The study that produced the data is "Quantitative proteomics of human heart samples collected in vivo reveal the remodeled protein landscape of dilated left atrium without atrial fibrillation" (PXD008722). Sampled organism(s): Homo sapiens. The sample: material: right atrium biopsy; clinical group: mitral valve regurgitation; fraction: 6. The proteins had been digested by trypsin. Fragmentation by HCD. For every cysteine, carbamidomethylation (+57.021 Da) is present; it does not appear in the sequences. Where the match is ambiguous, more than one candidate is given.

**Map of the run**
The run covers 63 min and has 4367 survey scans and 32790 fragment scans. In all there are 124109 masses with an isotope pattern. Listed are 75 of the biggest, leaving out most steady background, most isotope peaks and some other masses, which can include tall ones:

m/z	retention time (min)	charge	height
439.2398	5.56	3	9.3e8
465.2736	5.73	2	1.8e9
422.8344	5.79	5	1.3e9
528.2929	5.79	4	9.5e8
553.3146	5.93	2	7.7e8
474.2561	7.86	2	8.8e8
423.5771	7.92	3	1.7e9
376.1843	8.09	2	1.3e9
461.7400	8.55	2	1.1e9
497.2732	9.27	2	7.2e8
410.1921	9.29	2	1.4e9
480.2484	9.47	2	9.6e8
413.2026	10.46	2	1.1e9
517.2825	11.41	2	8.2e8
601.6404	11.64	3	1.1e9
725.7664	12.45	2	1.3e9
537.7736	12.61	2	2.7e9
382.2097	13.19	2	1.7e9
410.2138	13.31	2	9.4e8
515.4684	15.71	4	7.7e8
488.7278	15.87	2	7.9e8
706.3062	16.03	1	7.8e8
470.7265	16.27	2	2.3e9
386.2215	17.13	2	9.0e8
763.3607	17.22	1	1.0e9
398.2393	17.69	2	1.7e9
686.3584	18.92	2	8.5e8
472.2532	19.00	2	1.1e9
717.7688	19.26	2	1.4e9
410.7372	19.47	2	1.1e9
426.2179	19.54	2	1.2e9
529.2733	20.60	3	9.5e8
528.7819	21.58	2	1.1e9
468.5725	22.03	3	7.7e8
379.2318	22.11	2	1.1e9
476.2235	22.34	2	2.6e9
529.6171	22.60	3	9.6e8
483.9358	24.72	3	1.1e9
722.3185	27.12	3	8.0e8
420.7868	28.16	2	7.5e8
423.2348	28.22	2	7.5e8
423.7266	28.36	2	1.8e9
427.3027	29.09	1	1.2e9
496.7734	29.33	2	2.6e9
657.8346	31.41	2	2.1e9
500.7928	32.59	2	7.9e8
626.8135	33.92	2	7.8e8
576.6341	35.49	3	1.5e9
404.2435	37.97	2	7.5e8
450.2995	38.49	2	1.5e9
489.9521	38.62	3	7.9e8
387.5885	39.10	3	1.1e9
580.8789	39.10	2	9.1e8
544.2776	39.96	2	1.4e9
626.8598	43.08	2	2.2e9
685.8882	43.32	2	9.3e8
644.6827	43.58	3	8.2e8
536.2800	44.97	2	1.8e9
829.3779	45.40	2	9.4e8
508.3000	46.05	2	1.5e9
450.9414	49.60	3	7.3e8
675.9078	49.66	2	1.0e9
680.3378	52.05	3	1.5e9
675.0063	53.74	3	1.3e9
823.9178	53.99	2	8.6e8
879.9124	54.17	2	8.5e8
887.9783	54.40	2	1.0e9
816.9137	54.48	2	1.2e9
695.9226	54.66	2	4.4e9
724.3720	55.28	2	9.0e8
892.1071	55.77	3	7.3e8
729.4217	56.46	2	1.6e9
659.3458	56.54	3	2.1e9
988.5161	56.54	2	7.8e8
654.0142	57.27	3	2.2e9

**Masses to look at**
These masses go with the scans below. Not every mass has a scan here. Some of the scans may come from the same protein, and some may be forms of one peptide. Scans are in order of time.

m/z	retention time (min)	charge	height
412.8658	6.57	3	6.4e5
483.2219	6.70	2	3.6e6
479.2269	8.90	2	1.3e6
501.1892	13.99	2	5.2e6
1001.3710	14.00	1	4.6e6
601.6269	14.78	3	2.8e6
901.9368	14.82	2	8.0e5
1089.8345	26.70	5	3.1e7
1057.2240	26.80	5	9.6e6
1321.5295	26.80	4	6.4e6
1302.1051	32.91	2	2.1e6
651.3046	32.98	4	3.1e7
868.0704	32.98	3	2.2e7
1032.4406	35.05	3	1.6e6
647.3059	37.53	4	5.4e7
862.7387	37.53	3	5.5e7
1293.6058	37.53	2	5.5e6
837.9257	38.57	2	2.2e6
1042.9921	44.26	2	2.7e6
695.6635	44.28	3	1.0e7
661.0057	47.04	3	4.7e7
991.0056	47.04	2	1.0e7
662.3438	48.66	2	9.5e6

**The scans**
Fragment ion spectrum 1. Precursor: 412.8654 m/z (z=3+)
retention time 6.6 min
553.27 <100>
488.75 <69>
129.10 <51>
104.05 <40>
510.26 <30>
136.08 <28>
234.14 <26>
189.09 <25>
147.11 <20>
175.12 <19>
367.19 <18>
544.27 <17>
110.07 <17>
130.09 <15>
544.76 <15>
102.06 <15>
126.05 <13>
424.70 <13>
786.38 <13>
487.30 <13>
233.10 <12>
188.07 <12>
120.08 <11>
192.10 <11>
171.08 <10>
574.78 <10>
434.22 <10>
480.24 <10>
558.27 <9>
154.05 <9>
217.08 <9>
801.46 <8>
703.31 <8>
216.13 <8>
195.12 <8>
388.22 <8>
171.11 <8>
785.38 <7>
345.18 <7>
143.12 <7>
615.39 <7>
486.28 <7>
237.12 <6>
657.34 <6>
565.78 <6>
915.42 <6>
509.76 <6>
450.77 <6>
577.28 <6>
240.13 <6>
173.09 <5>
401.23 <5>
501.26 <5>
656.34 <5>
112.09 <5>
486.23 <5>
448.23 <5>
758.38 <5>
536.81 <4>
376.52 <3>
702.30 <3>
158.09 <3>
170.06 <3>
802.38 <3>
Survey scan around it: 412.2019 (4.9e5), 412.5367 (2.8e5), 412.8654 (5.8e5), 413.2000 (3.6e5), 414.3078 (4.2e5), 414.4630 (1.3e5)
Top hit: MEKDREICR
Conf.: confident, 99%
Next best: none in contention
Ions assigned:
553.27 <100> y(8)++
488.75 <69> y(7)++
129.10 <51> ?
104.05 <40> imm M
510.26 <30> ?
136.08 <28> ?
234.14 <26> ?
189.09 <25> ?
147.11 <20> ?
175.12 <19> y(1)+
367.19 <18> y(5)++
544.27 <17> y(8)-H2O++
110.07 <17> ?
130.09 <15> ?
544.76 <15> y(8)-NH3++
102.06 <15> imm E
126.05 <13> ?
424.70 <13> y(6)++
786.38 <13> ?
487.30 <13> ?
233.10 <12> a(2)+
188.07 <12> ?
120.08 <11> ?
192.10 <11> ?
171.08 <10> ?
574.78 <10> ?
434.22 <10> ?
480.24 <10> y(7)-NH3++
558.27 <9> ?
154.05 <9> ?
217.08 <9> ?
801.46 <8> ?
703.31 <8> ?
216.13 <8> ?
195.12 <8> ?
388.22 <8> ?
171.11 <8> ?
785.38 <7> ?
345.18 <7> ?
143.12 <7> ?
615.39 <7> ?
486.28 <7> ?
237.12 <6> ?
657.34 <6> ?
565.78 <6> ?
915.42 <6> ?
509.76 <6> ?
450.77 <6> ?
577.28 <6> y(4)+
240.13 <6> ?
173.09 <5> ?
401.23 <5> ?
501.26 <5> ?
656.34 <5> ?
112.09 <5> imm R-NH3
486.23 <5> ?
448.23 <5> y(3)+
758.38 <5> ?
536.81 <4> ?
376.52 <3> ?
702.30 <3> ?
158.09 <3> y(1)-NH3+
170.06 <3> ?
802.38 <3> ?

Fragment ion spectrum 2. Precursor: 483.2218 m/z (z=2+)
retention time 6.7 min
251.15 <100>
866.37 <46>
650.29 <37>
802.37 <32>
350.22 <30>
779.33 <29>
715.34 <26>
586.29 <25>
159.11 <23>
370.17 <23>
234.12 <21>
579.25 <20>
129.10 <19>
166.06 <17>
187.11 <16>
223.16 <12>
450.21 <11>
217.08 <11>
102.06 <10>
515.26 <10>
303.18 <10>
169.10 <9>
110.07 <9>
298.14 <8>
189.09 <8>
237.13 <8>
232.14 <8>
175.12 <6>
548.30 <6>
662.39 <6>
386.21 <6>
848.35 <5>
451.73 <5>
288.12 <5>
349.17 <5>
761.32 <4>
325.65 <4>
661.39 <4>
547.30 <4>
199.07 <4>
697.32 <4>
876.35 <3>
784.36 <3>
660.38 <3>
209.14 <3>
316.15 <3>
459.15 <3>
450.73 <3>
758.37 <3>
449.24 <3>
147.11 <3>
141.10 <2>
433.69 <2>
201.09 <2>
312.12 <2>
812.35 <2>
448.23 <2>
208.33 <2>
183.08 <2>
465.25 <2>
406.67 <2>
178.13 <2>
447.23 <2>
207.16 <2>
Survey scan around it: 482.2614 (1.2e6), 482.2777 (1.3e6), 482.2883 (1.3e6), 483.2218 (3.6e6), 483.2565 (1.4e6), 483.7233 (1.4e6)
Top hit: VSEAEM(ox)AGR
Conf.: confident, 99%
Next best: none in contention
Ions assigned:
251.15 <100> ?
866.37 <46> y(8)+
650.29 <37> y(6)+
802.37 <32> y(8)-CH4SO+
350.22 <30> ?
779.33 <29> y(7)+
715.34 <26> y(7)-CH4SO+
586.29 <25> y(6)-CH4SO+
159.11 <23> a(2)+
370.17 <23> ?
234.12 <21> ?
579.25 <20> y(5)+
129.10 <19> ?
166.06 <17> ?
187.11 <16> b(2)+
223.16 <12> ?
450.21 <11> y(4)+
217.08 <11> ?
102.06 <10> imm E
515.26 <10> y(5)-CH4SO+
303.18 <10> y(3)+
169.10 <9> b(2)-H2O+
110.07 <9> ?
298.14 <8> b(3)-H2O+
189.09 <8> ?
237.13 <8> ?
232.14 <8> y(2)+
175.12 <6> y(1)+
548.30 <6> ?
662.39 <6> ?
386.21 <6> y(4)-CH4SO+
848.35 <5> y(8)-H2O+
451.73 <5> ?
288.12 <5> int. SEA
349.17 <5> ?
761.32 <4> y(7)-H2O+
325.65 <4> y(6)++
661.39 <4> ?
547.30 <4> ?
199.07 <4> ?
697.32 <4> ?
876.35 <3> ?
784.36 <3> ?
660.38 <3> ?
209.14 <3> ?
316.15 <3> b(3)+
459.15 <3> ?
450.73 <3> ?
758.37 <3> ?
449.24 <3> ?
147.11 <3> ?
141.10 <2> ?
433.69 <2> y(8)++
201.09 <2> ?
312.12 <2> ?
812.35 <2> ?
448.23 <2> ?
208.33 <2> ?
183.08 <2> ?
465.25 <2> ?
406.67 <2> ?
178.13 <2> ?
447.23 <2> ?
207.16 <2> ?

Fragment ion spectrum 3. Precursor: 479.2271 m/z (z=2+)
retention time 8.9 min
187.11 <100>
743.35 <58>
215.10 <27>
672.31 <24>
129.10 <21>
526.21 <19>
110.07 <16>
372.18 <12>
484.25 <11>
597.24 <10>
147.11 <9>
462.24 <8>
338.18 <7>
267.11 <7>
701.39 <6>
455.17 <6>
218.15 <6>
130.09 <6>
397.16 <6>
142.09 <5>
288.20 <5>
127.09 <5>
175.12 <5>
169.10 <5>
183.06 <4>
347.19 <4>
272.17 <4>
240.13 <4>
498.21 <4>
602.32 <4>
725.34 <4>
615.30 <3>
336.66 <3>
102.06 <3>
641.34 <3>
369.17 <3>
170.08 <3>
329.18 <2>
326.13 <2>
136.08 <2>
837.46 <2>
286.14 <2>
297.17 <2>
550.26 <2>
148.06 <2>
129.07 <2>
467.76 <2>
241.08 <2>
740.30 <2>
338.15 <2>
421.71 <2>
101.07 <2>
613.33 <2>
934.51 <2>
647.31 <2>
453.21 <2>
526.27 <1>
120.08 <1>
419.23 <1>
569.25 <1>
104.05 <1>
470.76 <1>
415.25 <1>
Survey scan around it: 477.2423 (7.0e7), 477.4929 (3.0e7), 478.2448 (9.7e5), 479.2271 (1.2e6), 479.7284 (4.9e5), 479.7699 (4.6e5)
Top hit: DVAGMHEAK
Conf.: confident, 99%
Next best: none in contention
Ions assigned:
187.11 <100> a(2)+
743.35 <58> y(7)+
215.10 <27> b(2)+
672.31 <24> y(6)+
129.10 <21> y(1)-H2O+
526.21 <19> ?
110.07 <16> imm H
372.18 <12> y(7)++
484.25 <11> y(4)+
597.24 <10> ?
147.11 <9> y(1)+
462.24 <8> ?
338.18 <7> ?
267.11 <7> int. HE
701.39 <6> ?
455.17 <6> int. GMHE
218.15 <6> y(2)+
130.09 <6> y(1)-NH3+
397.16 <6> b(8)-H2O++
142.09 <5> ?
288.20 <5> ?
127.09 <5> ?
175.12 <5> ?
169.10 <5> ?
183.06 <4> ?
347.19 <4> y(3)+
272.17 <4> ?
240.13 <4> ?
498.21 <4> ?
602.32 <4> ?
725.34 <4> y(7)-H2O+
615.30 <3> ?
336.66 <3> y(6)++
102.06 <3> imm E
641.34 <3> ?
369.17 <3> ?
170.08 <3> ?
329.18 <2> y(3)-H2O+
326.13 <2> int. GMH
136.08 <2> ?
837.46 <2> ?
286.14 <2> b(3)+
297.17 <2> ?
550.26 <2> ?
148.06 <2> ?
129.07 <2> int. AG
467.76 <2> ?
241.08 <2> ?
740.30 <2> b(7)+
338.15 <2> int. HEA
421.71 <2> y(8)++
101.07 <2> int. AG-CO
613.33 <2> ?
934.51 <2> ?
647.31 <2> ?
453.21 <2> ?
526.27 <1> ?
120.08 <1> ?
419.23 <1> ?
569.25 <1> ?
104.05 <1> imm M
470.76 <1> ?
415.25 <1> ?

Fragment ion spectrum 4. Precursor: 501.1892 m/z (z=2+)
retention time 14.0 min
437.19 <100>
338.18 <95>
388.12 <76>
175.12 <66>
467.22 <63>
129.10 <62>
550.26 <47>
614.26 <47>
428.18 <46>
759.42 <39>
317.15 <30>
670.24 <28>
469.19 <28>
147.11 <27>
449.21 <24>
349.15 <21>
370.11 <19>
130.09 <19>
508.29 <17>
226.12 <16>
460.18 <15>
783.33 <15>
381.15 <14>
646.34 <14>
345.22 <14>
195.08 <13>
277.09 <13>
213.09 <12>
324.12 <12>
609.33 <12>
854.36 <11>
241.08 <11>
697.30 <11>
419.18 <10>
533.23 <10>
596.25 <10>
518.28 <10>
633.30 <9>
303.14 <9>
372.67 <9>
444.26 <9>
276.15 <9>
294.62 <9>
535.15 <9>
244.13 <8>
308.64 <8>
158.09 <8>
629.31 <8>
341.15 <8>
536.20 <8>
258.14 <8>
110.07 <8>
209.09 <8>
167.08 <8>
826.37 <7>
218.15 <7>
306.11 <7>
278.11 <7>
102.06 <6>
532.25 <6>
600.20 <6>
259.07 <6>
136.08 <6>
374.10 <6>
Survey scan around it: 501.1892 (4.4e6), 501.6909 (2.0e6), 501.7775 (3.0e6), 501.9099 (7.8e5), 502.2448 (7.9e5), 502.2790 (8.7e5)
Top hit: (pyro)-QEM(ox)M(ox)EYR
Conf.: confident, 99%
Next best: none in contention
Ions assigned:
437.19 <100> ?
338.18 <95> y(2)+
388.12 <76> b(3)+
175.12 <66> y(1)+
467.22 <63> y(3)+
129.10 <62> ?
550.26 <47> y(4)-CH4SO+
614.26 <47> y(4)+
428.18 <46> ?
759.42 <39> ?
317.15 <30> ?
670.24 <28> ?
469.19 <28> parent-CH4SO++
147.11 <27> ?
449.21 <24> y(3)-H2O+
349.15 <21> y(5)-CH4SO++
370.11 <19> b(3)-H2O+
130.09 <19> ?
508.29 <17> ?
226.12 <16> ?
460.18 <15> ?
783.33 <15> ?
381.15 <14> y(5)++
646.34 <14> ?
345.22 <14> ?
195.08 <13> ?
277.09 <13> ?
213.09 <12> a(2)+
324.12 <12> b(3)-CH4SO+
609.33 <12> ?
854.36 <11> ?
241.08 <11> b(2)+
697.30 <11> y(5)-CH4SO+
419.18 <10> ?
533.23 <10> ?
596.25 <10> y(4)-H2O+
518.28 <10> ?
633.30 <9> ?
303.14 <9> ?
372.67 <9> ?
444.26 <9> ?
276.15 <9> ?
294.62 <9> ?
535.15 <9> b(4)+
244.13 <8> ?
308.64 <8> ?
158.09 <8> y(1)-NH3+
629.31 <8> ?
341.15 <8> ?
536.20 <8> ?
258.14 <8> ?
110.07 <8> ?
209.09 <8> ?
167.08 <8> ?
826.37 <7> ?
218.15 <7> ?
306.11 <7> ?
278.11 <7> ?
102.06 <6> imm E
532.25 <6> ?
600.20 <6> b(5)-CH4SO+
259.07 <6> ?
136.08 <6> imm Y
374.10 <6> ?

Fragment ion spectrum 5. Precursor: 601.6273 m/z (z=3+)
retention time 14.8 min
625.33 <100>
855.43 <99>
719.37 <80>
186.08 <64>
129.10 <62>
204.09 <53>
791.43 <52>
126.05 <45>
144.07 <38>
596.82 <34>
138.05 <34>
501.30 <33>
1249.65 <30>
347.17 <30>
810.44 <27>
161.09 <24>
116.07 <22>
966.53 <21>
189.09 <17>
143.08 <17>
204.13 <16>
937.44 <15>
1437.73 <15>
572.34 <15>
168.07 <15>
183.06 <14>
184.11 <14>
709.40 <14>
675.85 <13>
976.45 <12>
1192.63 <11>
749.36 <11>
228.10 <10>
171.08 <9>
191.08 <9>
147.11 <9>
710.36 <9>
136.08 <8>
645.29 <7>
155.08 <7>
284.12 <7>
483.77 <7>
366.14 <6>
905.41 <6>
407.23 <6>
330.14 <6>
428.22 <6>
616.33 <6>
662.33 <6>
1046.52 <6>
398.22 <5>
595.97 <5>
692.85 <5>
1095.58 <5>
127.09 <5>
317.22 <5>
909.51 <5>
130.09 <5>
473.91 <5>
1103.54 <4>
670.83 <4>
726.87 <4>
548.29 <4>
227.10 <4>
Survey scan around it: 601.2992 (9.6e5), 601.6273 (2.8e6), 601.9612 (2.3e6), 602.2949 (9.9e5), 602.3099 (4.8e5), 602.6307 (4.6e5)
Top hit: STGPEGVTHAPSLGK and O-linked sugar of composition HexNAc1Hex1 (+365.132 Da), position not fixed by the fragments
Conf.: probable, 90%
Next best: none in contention
Ions assigned:
625.33 <100> y(13)++
855.43 <99> ?
719.37 <80> Y0++
186.08 <64> HexNAc-H2O oxonium
129.10 <62> y(1)-H2O+
204.09 <53> HexNAc oxonium
791.43 <52> ?
126.05 <45> ?
144.07 <38> HexNAc fragment oxonium
596.82 <34> y(12)++
138.05 <34> HexNAc fragment oxonium
501.30 <33> y(5)+
1249.65 <30> y(13)+
347.17 <30> ?
810.44 <27> y(8)+
161.09 <24> a(2)+
116.07 <22> ?
966.53 <21> y(10)+
189.09 <17> b(2)+
143.08 <17> ?
204.13 <16> y(2)+
937.44 <15> b(10)+
1437.73 <15> Y0+
572.34 <15> y(6)+
168.07 <15> HexNAc-2H2O oxonium
183.06 <14> ?
184.11 <14> ?
709.40 <14> y(7)+
675.85 <13> y(14)++
976.45 <12> ?
1192.63 <11> y(12)+
749.36 <11> ?
228.10 <10> b(3)-H2O+
171.08 <9> b(2)-H2O+
191.08 <9> ?
147.11 <9> y(1)+
710.36 <9> ?
136.08 <8> ?
645.29 <7> ?
155.08 <7> int. GP
284.12 <7> int. GPE
483.77 <7> y(10)++
366.14 <6> HexHexNAc oxonium
905.41 <6> ?
407.23 <6> ?
330.14 <6> ?
428.22 <6> ?
616.33 <6> y(13)-H2O++
662.33 <6> ?
1046.52 <6> ?
398.22 <5> y(12)+++
595.97 <5> ?
692.85 <5> ?
1095.58 <5> y(11)+
127.09 <5> int. GP-CO
317.22 <5> y(3)+
909.51 <5> y(9)+
130.09 <5> y(1)-NH3+
473.91 <5> ?
1103.54 <4> ?
670.83 <4> ?
726.87 <4> ?
548.29 <4> y(11)++
227.10 <4> int. PE

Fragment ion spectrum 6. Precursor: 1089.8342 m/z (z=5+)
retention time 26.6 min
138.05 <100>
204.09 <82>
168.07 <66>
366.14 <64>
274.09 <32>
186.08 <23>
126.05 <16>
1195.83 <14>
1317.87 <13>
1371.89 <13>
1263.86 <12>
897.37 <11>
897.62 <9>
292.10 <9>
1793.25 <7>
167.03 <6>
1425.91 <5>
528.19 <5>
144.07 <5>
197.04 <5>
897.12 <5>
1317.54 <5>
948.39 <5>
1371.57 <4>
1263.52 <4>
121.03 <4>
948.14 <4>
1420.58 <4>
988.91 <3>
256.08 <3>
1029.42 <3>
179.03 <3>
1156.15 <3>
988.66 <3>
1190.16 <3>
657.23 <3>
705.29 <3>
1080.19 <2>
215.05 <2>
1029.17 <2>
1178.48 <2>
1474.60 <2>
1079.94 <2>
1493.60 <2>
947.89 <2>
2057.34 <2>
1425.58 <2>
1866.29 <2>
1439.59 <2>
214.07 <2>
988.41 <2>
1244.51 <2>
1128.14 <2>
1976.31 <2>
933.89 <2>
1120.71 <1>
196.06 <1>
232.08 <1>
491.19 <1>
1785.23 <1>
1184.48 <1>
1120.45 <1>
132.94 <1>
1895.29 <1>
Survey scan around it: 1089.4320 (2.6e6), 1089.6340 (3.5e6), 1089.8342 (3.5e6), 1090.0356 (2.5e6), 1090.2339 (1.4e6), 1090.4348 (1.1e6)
Top hit: unassigned

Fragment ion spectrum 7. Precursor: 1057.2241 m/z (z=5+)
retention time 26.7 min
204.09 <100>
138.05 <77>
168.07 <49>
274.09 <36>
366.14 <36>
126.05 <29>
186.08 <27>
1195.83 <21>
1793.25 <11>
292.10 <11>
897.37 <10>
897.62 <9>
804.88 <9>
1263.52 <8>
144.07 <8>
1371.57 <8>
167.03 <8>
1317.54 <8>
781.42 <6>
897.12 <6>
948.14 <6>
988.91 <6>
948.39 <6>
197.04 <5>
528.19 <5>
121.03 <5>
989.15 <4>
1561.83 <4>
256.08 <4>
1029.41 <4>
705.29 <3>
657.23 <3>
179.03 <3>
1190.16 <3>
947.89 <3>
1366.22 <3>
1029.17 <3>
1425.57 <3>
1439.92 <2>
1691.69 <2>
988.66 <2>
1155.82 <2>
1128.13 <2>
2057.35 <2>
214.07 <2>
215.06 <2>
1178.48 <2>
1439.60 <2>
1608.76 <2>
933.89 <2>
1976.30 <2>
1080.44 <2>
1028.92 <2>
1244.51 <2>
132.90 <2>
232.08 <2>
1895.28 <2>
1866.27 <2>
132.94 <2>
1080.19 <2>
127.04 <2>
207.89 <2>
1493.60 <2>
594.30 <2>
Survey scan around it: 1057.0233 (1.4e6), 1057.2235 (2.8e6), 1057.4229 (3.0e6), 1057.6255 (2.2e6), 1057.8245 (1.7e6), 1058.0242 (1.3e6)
Top hit: no peptide assigned

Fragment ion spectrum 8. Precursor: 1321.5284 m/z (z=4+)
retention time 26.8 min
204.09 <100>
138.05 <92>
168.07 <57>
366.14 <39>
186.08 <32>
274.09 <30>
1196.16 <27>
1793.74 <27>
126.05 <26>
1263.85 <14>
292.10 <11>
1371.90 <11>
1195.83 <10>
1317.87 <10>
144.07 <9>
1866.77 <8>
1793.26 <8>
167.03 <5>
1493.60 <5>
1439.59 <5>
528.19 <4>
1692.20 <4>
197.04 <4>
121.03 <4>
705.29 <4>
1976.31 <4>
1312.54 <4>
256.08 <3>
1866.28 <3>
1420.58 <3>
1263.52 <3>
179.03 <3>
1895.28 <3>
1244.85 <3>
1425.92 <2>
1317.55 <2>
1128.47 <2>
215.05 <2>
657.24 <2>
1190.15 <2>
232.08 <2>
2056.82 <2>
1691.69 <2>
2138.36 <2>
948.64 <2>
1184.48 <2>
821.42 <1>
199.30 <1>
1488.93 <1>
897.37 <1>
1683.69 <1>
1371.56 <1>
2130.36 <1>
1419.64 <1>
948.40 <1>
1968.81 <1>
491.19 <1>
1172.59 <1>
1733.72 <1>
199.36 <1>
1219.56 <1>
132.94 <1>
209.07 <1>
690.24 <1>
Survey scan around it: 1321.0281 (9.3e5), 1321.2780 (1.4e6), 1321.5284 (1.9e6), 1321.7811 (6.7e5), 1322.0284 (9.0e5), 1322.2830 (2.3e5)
Top hit: unidentified

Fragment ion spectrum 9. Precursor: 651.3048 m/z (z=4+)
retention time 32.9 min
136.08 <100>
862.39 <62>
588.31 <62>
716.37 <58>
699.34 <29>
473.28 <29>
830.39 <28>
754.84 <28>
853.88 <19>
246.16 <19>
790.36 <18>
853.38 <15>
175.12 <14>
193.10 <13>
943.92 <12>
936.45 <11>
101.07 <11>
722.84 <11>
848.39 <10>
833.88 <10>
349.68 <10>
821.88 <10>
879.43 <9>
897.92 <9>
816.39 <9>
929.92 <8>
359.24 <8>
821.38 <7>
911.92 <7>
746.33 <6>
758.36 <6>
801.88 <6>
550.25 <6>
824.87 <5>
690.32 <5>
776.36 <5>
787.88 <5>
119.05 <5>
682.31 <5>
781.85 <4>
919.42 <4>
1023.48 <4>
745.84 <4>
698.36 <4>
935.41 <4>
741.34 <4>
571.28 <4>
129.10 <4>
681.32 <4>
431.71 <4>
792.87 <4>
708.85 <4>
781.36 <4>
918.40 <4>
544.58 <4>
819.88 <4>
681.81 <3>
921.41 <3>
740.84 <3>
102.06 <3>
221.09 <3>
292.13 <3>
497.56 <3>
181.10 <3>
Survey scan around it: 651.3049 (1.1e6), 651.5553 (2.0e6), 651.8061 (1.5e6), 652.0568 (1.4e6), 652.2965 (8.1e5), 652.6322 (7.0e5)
Top hit: QM(ox)RELEDRFASEASGYQDNIAR
Conf.: confident, 99%
Next best: none in contention
Ions assigned:
136.08 <100> imm Y
862.39 <62> b(15)++
588.31 <62> y(5)+
716.37 <58> y(6)+
699.34 <29> y(6)-NH3+
473.28 <29> y(4)+
830.39 <28> ?
754.84 <28> b(12)++
853.88 <19> b(15)-NH3++
246.16 <19> y(2)+
790.36 <18> b(13)++
853.38 <15> b(15)-H2O++
175.12 <14> y(1)+
193.10 <13> int. GY-CO
943.92 <12> b(16)++
936.45 <11> y(8)+
101.07 <11> a(1)+
722.84 <11> ?
848.39 <10> ?
833.88 <10> b(14)++
349.68 <10> y(6)-H2O++
821.88 <10> ?
879.43 <9> y(7)+
897.92 <9> ?
816.39 <9> ?
929.92 <8> ?
359.24 <8> y(3)+
821.38 <7> ?
911.92 <7> ?
746.33 <6> b(12)-NH3++
758.36 <6> ?
801.88 <6> ?
550.25 <6> ?
824.87 <5> b(14)-H2O++
690.32 <5> b(11)++
776.36 <5> y(20)+++
787.88 <5> ?
119.05 <5> ?
682.31 <5> y(13)-H2O++
781.85 <4> b(13)-NH3++
919.42 <4> y(8)-NH3+
1023.48 <4> y(9)+
745.84 <4> b(12)-H2O++
698.36 <4> y(6)-H2O+
935.41 <4> b(16)-NH3++
741.34 <4> ?
571.28 <4> y(5)-NH3+
129.10 <4> ?
681.32 <4> y(18)+++
431.71 <4> y(7)-NH3++
792.87 <4> ?
708.85 <4> ?
781.36 <4> b(13)-H2O++
918.40 <4> b(7)+
544.58 <4> ?
819.88 <4> ?
681.81 <3> b(11)-NH3++
921.41 <3> ?
740.84 <3> ?
102.06 <3> imm E
221.09 <3> int. GY
292.13 <3> int. YQ
497.56 <3> ?
181.10 <3> ?

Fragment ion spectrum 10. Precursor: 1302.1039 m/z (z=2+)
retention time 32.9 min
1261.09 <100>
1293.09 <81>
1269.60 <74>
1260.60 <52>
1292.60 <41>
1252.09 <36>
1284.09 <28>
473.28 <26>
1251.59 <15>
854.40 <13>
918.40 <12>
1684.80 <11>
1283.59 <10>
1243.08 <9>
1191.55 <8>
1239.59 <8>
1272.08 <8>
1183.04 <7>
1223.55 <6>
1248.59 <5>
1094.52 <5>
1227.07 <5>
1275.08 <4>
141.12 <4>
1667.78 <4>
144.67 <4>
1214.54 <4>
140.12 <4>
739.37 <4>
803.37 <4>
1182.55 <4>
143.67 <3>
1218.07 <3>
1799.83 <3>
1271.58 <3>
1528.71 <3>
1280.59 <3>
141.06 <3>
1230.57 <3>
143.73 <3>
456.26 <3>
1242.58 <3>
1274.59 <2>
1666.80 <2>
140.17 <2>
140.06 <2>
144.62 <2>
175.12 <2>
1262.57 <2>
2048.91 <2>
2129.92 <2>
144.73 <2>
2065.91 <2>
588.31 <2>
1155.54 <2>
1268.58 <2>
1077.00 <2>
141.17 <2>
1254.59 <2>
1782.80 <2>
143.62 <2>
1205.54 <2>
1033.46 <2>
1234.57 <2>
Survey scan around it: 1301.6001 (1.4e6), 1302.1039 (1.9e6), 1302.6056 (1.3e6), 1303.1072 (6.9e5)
Top hit: QM(ox)RELEDRFASEASGYQDNIAR via the M+1 peak
Conf.: probable, 90%
Next best: none in contention
Ions assigned:
1261.09 <100> ?
1293.09 <81> parent-NH3++
1269.60 <74> parent-CH4SO++
1260.60 <52> ?
1292.60 <41> b(10)+
1252.09 <36> ?
1284.09 <28> ?
473.28 <26> y(4)+
1251.59 <15> ?
854.40 <13> b(7)-CH4SO+
918.40 <12> b(7)+
1684.80 <11> y(15)+
1283.59 <10> ?
1243.08 <9> ?
1191.55 <8> ?
1239.59 <8> ?
1272.08 <8> ?
1183.04 <7> ?
1223.55 <6> y(11)+
1248.59 <5> ?
1094.52 <5> y(10)+
1227.07 <5> ?
1275.08 <4> ?
141.12 <4> ?
1667.78 <4> y(15)-NH3+
144.67 <4> ?
1214.54 <4> b(21)++
140.12 <4> ?
739.37 <4> b(6)-CH4SO+
803.37 <4> b(6)+
1182.55 <4> ?
143.67 <3> ?
1218.07 <3> ?
1799.83 <3> y(16)+
1271.58 <3> ?
1528.71 <3> y(14)+
1280.59 <3> ?
141.06 <3> ?
1230.57 <3> ?
143.73 <3> ?
456.26 <3> y(4)-NH3+
1242.58 <3> ?
1274.59 <2> b(10)-H2O+
1666.80 <2> y(15)-H2O+
140.17 <2> ?
140.06 <2> ?
144.62 <2> ?
175.12 <2> y(1)+
1262.57 <2> ?
2048.91 <2> ?
2129.92 <2> b(18)+
144.73 <2> ?
2065.91 <2> b(18)-CH4SO+
588.31 <2> y(5)+
1155.54 <2> y(20)-NH3++
1268.58 <2> ?
1077.00 <2> y(19)-H2O++
141.17 <2> ?
1254.59 <2> ?
1782.80 <2> y(16)-NH3+
143.62 <2> ?
1205.54 <2> y(11)-H2O+
1033.46 <2> ?
1234.57 <2> ?

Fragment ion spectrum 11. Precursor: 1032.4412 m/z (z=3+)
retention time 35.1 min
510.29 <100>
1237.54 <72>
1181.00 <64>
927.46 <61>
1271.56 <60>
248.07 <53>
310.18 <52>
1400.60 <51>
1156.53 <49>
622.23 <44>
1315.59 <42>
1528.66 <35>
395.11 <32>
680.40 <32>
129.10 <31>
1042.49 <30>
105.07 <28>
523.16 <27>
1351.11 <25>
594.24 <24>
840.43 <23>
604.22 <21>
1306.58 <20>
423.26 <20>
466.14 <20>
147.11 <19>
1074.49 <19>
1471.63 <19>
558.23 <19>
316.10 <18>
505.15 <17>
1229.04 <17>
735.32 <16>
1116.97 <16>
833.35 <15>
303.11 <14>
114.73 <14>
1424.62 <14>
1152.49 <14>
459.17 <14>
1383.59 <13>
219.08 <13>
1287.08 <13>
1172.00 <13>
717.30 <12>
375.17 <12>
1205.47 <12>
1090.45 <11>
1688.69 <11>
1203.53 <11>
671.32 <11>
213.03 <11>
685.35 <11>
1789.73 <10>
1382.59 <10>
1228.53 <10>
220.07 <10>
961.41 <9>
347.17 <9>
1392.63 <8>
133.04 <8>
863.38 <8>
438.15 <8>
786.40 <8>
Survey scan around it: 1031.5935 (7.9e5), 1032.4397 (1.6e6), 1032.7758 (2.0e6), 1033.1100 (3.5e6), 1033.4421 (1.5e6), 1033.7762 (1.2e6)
Top hit: SCM(ox)AGVLGAKEGETCGAEDNDSCGISLYK
Conf.: confident, 99%
Next best: none in contention
Ions assigned:
510.29 <100> y(4)+
1237.54 <72> y(23)++
1181.00 <64> y(22)++
927.46 <61> y(8)+
1271.56 <60> y(11)+
248.07 <53> b(2)+
310.18 <52> y(2)+
1400.60 <51> y(12)+
1156.53 <49> y(10)+
622.23 <44> b(6)+
1315.59 <42> y(25)++
1528.66 <35> y(14)+
395.11 <32> b(3)+
680.40 <32> y(6)+
129.10 <31> y(1)-H2O+
1042.49 <30> y(9)+
105.07 <28> ?
523.16 <27> b(5)+
1351.11 <25> y(26)++
594.24 <24> a(6)+
840.43 <23> y(7)+
604.22 <21> b(6)-H2O+
1306.58 <20> b(13)+
423.26 <20> y(3)+
466.14 <20> b(4)+
147.11 <19> y(1)+
1074.49 <19> ?
1471.63 <19> y(13)+
558.23 <19> b(6)-CH4SO+
316.10 <18> ?
505.15 <17> b(5)-H2O+
1229.04 <17> y(23)-NH3++
735.32 <16> b(7)+
1116.97 <16> y(20)++
833.35 <15> ?
303.11 <14> ?
114.73 <14> ?
1424.62 <14> y(27)++
1152.49 <14> y(21)++
459.17 <14> b(5)-CH4SO+
1383.59 <13> y(12)-H2O+ 13C
219.08 <13> int. M(ox)A
1287.08 <13> y(24)++
1172.00 <13> y(22)-H2O++
717.30 <12> b(7)-H2O+
375.17 <12> int. M(ox)AGV
1205.47 <12> ?
1090.45 <11> ?
1688.69 <11> y(15)+
1203.53 <11> ?
671.32 <11> b(7)-CH4SO+
213.03 <11> ?
685.35 <11> ?
1789.73 <10> y(16)+
1382.59 <10> y(12)-H2O+
1228.53 <10> y(23)-H2O++
220.07 <10> a(2)+
961.41 <9> ?
347.17 <9> ?
1392.63 <8> y(27)-CH4SO++
133.04 <8> imm C(cam)
863.38 <8> b(9)+
438.15 <8> a(4)+
786.40 <8> ?

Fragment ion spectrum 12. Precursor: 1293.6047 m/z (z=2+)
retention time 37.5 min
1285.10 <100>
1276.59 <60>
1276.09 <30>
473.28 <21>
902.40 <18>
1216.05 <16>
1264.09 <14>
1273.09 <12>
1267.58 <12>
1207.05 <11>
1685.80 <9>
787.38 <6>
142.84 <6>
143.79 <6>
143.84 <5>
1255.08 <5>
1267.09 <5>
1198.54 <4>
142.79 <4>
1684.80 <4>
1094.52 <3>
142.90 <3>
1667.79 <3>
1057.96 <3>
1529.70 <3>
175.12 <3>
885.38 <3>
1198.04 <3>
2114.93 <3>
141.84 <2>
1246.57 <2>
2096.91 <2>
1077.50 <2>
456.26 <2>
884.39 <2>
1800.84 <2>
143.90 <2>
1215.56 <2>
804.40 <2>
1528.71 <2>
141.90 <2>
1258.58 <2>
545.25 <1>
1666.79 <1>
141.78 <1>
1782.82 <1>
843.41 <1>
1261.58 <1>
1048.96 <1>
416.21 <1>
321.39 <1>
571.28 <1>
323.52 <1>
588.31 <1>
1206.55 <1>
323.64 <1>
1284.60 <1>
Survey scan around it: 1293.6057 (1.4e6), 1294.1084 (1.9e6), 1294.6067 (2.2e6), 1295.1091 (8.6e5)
Compared with scan 9, the neutral mass is about 16.00 Da lighter. The peaks in common include that scan's y(1)+, y(4)+ and y(5)+. Moved by the same mass: scan 9's b(7)+ to 902.40.
Top hit: QMRELEDRFASEASGYQDNIAR
Conf.: probable, 90%
Next best: none in contention
Ions assigned:
1285.10 <100> parent-NH3++
1276.59 <60> ?
1276.09 <30> ?
473.28 <21> y(4)+
902.40 <18> b(7)+
1216.05 <16> ?
1264.09 <14> ?
1273.09 <12> ?
1267.58 <12> ?
1207.05 <11> ?
1685.80 <9> ?
787.38 <6> b(6)+
142.84 <6> ?
143.79 <6> ?
143.84 <5> ?
1255.08 <5> ?
1267.09 <5> ?
1198.54 <4> b(21)-NH3++ 13C
142.79 <4> ?
1684.80 <4> y(15)+
1094.52 <3> y(10)+
142.90 <3> ?
1667.79 <3> ?
1057.96 <3> ?
1529.70 <3> y(14)+ 13C
175.12 <3> y(1)+
885.38 <3> b(7)-NH3+
1198.04 <3> b(21)-NH3++
2114.93 <3> ?
141.84 <2> ?
1246.57 <2> ?
2096.91 <2> b(18)-NH3+
1077.50 <2> y(10)-NH3+
456.26 <2> y(4)-NH3+
884.39 <2> b(7)-H2O+
1800.84 <2> ?
143.90 <2> ?
1215.56 <2> ?
804.40 <2> ?
1528.71 <2> y(14)+
141.90 <2> ?
1258.58 <2> ?
545.25 <1> b(4)+
1666.79 <1> y(15)-H2O+
141.78 <1> ?
1782.82 <1> y(16)-NH3+
843.41 <1> ?
1261.58 <1> ?
1048.96 <1> b(18)-NH3++
416.21 <1> b(3)+
321.39 <1> ?
571.28 <1> y(5)-NH3+
323.52 <1> ?
588.31 <1> y(5)+
1206.55 <1> b(21)++
323.64 <1> ?
1284.60 <1> parent-H2O++

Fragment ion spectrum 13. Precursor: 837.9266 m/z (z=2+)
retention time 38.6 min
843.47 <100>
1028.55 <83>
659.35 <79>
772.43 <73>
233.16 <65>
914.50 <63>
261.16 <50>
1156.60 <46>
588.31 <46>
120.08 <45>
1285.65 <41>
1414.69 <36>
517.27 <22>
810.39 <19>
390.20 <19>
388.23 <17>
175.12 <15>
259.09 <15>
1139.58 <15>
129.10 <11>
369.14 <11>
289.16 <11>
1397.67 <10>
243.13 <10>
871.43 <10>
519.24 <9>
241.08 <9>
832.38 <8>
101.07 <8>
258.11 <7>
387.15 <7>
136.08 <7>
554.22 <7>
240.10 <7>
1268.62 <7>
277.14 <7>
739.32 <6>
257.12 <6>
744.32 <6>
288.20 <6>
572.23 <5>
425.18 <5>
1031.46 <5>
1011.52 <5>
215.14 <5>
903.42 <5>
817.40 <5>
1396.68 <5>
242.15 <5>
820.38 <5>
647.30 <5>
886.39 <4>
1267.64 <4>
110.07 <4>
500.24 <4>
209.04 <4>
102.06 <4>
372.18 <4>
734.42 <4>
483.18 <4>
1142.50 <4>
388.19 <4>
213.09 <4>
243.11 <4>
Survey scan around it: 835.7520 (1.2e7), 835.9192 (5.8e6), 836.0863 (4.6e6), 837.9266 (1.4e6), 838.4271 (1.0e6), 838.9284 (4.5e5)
Top hit: FLEQ(deam)QNAALAAEVNR
Conf.: confident, 99%
Next best: none in contention
Ions assigned:
843.47 <100> y(8)+
1028.55 <83> y(10)+
659.35 <79> y(6)+
772.43 <73> y(7)+
233.16 <65> a(2)+
914.50 <63> y(9)+
261.16 <50> b(2)+
1156.60 <46> y(11)+
588.31 <46> y(5)+
120.08 <45> imm F
1285.65 <41> y(12)+
1414.69 <36> y(13)+
517.27 <22> y(4)+
810.39 <19> ?
390.20 <19> b(3)+
388.23 <17> y(3)+
175.12 <15> y(1)+
259.09 <15> int. EQ(deam)
1139.58 <15> y(11)-NH3+
129.10 <11> ?
369.14 <11> int. EQ(deam)Q-H2O
289.16 <11> y(2)+
1397.67 <10> y(13)-NH3+
243.13 <10> int. LE
871.43 <10> ?
519.24 <9> b(4)+
241.08 <9> int. EQ(deam)-H2O
832.38 <8> b(7)+
101.07 <8> imm Q
258.11 <7> int. Q(deam)Q
387.15 <7> int. EQ(deam)Q
136.08 <7> ?
554.22 <7> ?
240.10 <7> ?
1268.62 <7> y(12)-NH3+
277.14 <7> ?
739.32 <6> ?
257.12 <6> int. NAA
744.32 <6> b(6)-NH3+
288.20 <6> ?
572.23 <5> ?
425.18 <5> ?
1031.46 <5> ?
1011.52 <5> y(10)-NH3+
215.14 <5> int. LE-CO
903.42 <5> b(8)+
817.40 <5> ?
1396.68 <5> y(13)-H2O+
242.15 <5> ?
820.38 <5> ?
647.30 <5> b(5)+
886.39 <4> b(8)-NH3+
1267.64 <4> y(12)-H2O+
110.07 <4> ?
500.24 <4> ?
209.04 <4> ?
102.06 <4> imm E
372.18 <4> int. LEQ(deam)
734.42 <4> ?
483.18 <4> ?
1142.50 <4> ?
388.19 <4> ?
213.09 <4> ?
243.11 <4> int. QN

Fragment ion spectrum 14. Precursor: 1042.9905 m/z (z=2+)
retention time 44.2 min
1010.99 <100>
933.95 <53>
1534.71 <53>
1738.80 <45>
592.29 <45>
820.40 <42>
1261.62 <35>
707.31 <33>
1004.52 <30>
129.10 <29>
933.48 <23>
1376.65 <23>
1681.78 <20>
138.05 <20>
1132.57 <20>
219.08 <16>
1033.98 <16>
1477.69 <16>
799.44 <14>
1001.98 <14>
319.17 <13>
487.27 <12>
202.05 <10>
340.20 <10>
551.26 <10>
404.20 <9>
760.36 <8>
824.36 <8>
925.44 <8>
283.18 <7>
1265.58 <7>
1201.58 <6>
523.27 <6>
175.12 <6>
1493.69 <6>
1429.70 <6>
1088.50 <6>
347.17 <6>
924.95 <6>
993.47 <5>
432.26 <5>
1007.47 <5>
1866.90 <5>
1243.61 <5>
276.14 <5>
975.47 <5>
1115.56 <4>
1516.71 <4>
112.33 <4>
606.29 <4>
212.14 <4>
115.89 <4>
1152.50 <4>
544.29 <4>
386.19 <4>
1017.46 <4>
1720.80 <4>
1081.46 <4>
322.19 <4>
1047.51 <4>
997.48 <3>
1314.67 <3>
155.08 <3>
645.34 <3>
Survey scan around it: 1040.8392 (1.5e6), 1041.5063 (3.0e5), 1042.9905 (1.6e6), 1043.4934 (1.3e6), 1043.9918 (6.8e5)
Top hit: AM(ox)KGFGTDEQAIIDCLGSR
Conf.: confident, 99%
Next best: none in contention
Ions assigned:
1010.99 <100> parent-CH4SO++
933.95 <53> y(17)++
1534.71 <53> y(14)+
1738.80 <45> y(16)+
592.29 <45> y(5)+
820.40 <42> y(7)+
1261.62 <35> y(11)+
707.31 <33> y(6)+
1004.52 <30> y(9)+
129.10 <29> ?
933.48 <23> y(8)+
1376.65 <23> y(12)+
1681.78 <20> y(15)+
138.05 <20> ?
1132.57 <20> y(10)+
219.08 <16> b(2)+
1033.98 <16> parent-H2O++
1477.69 <16> y(13)+
799.44 <14> ?
1001.98 <14> ?
319.17 <13> y(3)+
487.27 <12> b(5)-CH4SO+
202.05 <10> ?
340.20 <10> b(4)-CH4SO+
551.26 <10> b(5)+
404.20 <9> b(4)+
760.36 <8> b(8)-CH4SO+
824.36 <8> b(8)+
925.44 <8> y(17)-NH3++
283.18 <7> b(3)-CH4SO+
1265.58 <7> b(12)+
1201.58 <6> b(12)-CH4SO+
523.27 <6> a(5)+
175.12 <6> y(1)+
1493.69 <6> b(14)+
1429.70 <6> b(14)-CH4SO+
1088.50 <6> b(11)-CH4SO+
347.17 <6> b(3)+
924.95 <6> y(17)-H2O++
993.47 <5> ?
432.26 <5> y(4)+
1007.47 <5> y(18)++
1866.90 <5> y(17)+
1243.61 <5> y(11)-H2O+
276.14 <5> int. M(ox)K
975.47 <5> y(18)-CH4SO++
1115.56 <4> y(10)-NH3+
1516.71 <4> y(14)-H2O+
112.33 <4> ?
606.29 <4> ?
212.14 <4> ?
115.89 <4> ?
1152.50 <4> b(11)+
544.29 <4> b(6)-CH4SO+
386.19 <4> b(4)-H2O+
1017.46 <4> b(10)-CH4SO+
1720.80 <4> y(16)-H2O+
1081.46 <4> b(10)+
322.19 <4> ?
1047.51 <4> ?
997.48 <3> ?
1314.67 <3> b(13)-CH4SO+
155.08 <3> b(2)-CH4SO+
645.34 <3> b(7)-CH4SO+

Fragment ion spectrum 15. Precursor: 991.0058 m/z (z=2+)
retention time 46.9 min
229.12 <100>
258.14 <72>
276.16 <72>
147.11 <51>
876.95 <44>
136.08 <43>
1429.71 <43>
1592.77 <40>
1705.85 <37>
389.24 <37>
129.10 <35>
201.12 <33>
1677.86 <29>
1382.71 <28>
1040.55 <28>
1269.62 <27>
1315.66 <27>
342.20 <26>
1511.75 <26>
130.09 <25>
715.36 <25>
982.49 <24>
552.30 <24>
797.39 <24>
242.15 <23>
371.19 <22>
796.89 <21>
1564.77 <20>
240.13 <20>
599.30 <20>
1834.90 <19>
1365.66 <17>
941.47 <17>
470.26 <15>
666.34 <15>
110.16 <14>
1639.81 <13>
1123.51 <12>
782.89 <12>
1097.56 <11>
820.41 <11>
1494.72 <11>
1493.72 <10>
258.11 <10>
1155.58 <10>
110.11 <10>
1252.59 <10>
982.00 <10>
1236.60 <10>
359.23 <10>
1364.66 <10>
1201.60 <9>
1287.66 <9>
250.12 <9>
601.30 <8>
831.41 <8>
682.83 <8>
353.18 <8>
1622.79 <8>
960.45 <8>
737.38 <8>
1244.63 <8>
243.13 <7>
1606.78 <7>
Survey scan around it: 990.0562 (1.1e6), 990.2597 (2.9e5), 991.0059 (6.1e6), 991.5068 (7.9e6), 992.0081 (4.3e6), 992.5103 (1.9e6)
Top hit: VELQELNDRFANYIEK
Conf.: confident, 99%
Next best: none in contention
Ions assigned:
229.12 <100> b(2)+
258.14 <72> y(2)-H2O+
276.16 <72> y(2)+
147.11 <51> y(1)+
876.95 <44> y(14)++
136.08 <43> imm Y
1429.71 <43> b(12)+
1592.77 <40> b(13)+
1705.85 <37> b(14)+
389.24 <37> y(3)+
129.10 <35> y(1)-H2O+
201.12 <33> a(2)+
1677.86 <29> a(14)+
1382.71 <28> y(11)+
1040.55 <28> y(8)+
1269.62 <27> y(10)+
1315.66 <27> b(11)+
342.20 <26> b(3)+
1511.75 <26> y(12)+
130.09 <25> y(1)-NH3+
715.36 <25> b(12)++
982.49 <24> parent-NH3++
552.30 <24> y(4)+
797.39 <24> b(13)++ 13C
242.15 <23> int. LQ
371.19 <22> int. ELQ
796.89 <21> b(13)++
1564.77 <20> a(13)+
240.13 <20> ?
599.30 <20> b(5)+
1834.90 <19> b(15)+
1365.66 <17> ?
941.47 <17> ?
470.26 <15> b(4)+
666.34 <15> y(5)+
110.16 <14> ?
1639.81 <13> y(13)+
1123.51 <12> ?
782.89 <12> ?
1097.56 <11> b(9)+
820.41 <11> y(13)++
1494.72 <11> y(12)-NH3+
1493.72 <10> ?
258.11 <10> int. QE
1155.58 <10> y(9)+
110.11 <10> ?
1252.59 <10> y(10)-NH3+
982.00 <10> parent-H2O++
1236.60 <10> ?
359.23 <10> ?
1364.66 <10> ?
1201.60 <9> ?
1287.66 <9> a(11)+
250.12 <9> ?
601.30 <8> ?
831.41 <8> ?
682.83 <8> ?
353.18 <8> int. ELQ-H2O
1622.79 <8> y(13)-NH3+
960.45 <8> ?
737.38 <8> y(6)+
1244.63 <8> b(10)+
243.13 <7> int. EL
1606.78 <7> ?

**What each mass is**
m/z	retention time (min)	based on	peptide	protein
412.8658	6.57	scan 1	MEKDREICR	POF1B
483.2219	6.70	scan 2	VSEAEM(ox)AGR	FBLN2
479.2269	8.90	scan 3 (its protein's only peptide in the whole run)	DVAGMHEAK	SPG7 (rests on one peptide)
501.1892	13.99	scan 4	(pyro)-QEM(ox)M(ox)EYR	DES
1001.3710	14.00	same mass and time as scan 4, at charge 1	(pyro)-QEM(ox)M(ox)EYR	DES
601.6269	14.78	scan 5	STGPEGVTHAPSLGK with O-linked sugar of composition HexNAc1Hex1 (+365.132 Da); the site is not settled	FBLN2
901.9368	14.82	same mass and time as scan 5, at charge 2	STGPEGVTHAPSLGK and O-linked sugar of composition HexNAc1Hex1 (+365.132 Da), position not fixed by the fragments	FBLN2
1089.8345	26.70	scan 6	no label	-
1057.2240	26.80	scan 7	no label	-
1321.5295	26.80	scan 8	no label	-
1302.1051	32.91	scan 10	QM(ox)RELEDRFASEASGYQDNIAR via the M+1 peak	DES
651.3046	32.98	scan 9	QM(ox)RELEDRFASEASGYQDNIAR	DES
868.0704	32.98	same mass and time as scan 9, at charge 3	QM(ox)RELEDRFASEASGYQDNIAR	DES
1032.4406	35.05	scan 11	SCM(ox)AGVLGAKEGETCGAEDNDSCGISLYK	FBLN2
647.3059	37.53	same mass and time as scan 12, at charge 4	QMRELEDRFASEASGYQDNIAR	DES
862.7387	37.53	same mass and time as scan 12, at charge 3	QMRELEDRFASEASGYQDNIAR	DES
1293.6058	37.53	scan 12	QMRELEDRFASEASGYQDNIAR	DES
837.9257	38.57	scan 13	FLEQ(deam)QNAALAAEVNR	DES
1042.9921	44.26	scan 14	AM(ox)KGFGTDEQAIIDCLGSR	ANXA11
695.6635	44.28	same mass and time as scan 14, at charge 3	AM(ox)KGFGTDEQAIIDCLGSR	ANXA11
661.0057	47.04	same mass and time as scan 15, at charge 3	VELQELNDRFANYIEK	DES
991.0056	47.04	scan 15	VELQELNDRFANYIEK	DES
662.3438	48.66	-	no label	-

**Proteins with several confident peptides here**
- Scans 2, 5 and 11: 3 peptides of Fibulin-2 (FBLN2, P98095). These scans cover residues 350-364, 488-516 and 577-585 of its 1184 residues.
- Scans 4, 9, 10, 12, 13 and 15: 4 peptides of Desmin (DES, P17661). These scans cover residues 110-125, 128-142, 319-325 and 348-369 of its 470 residues.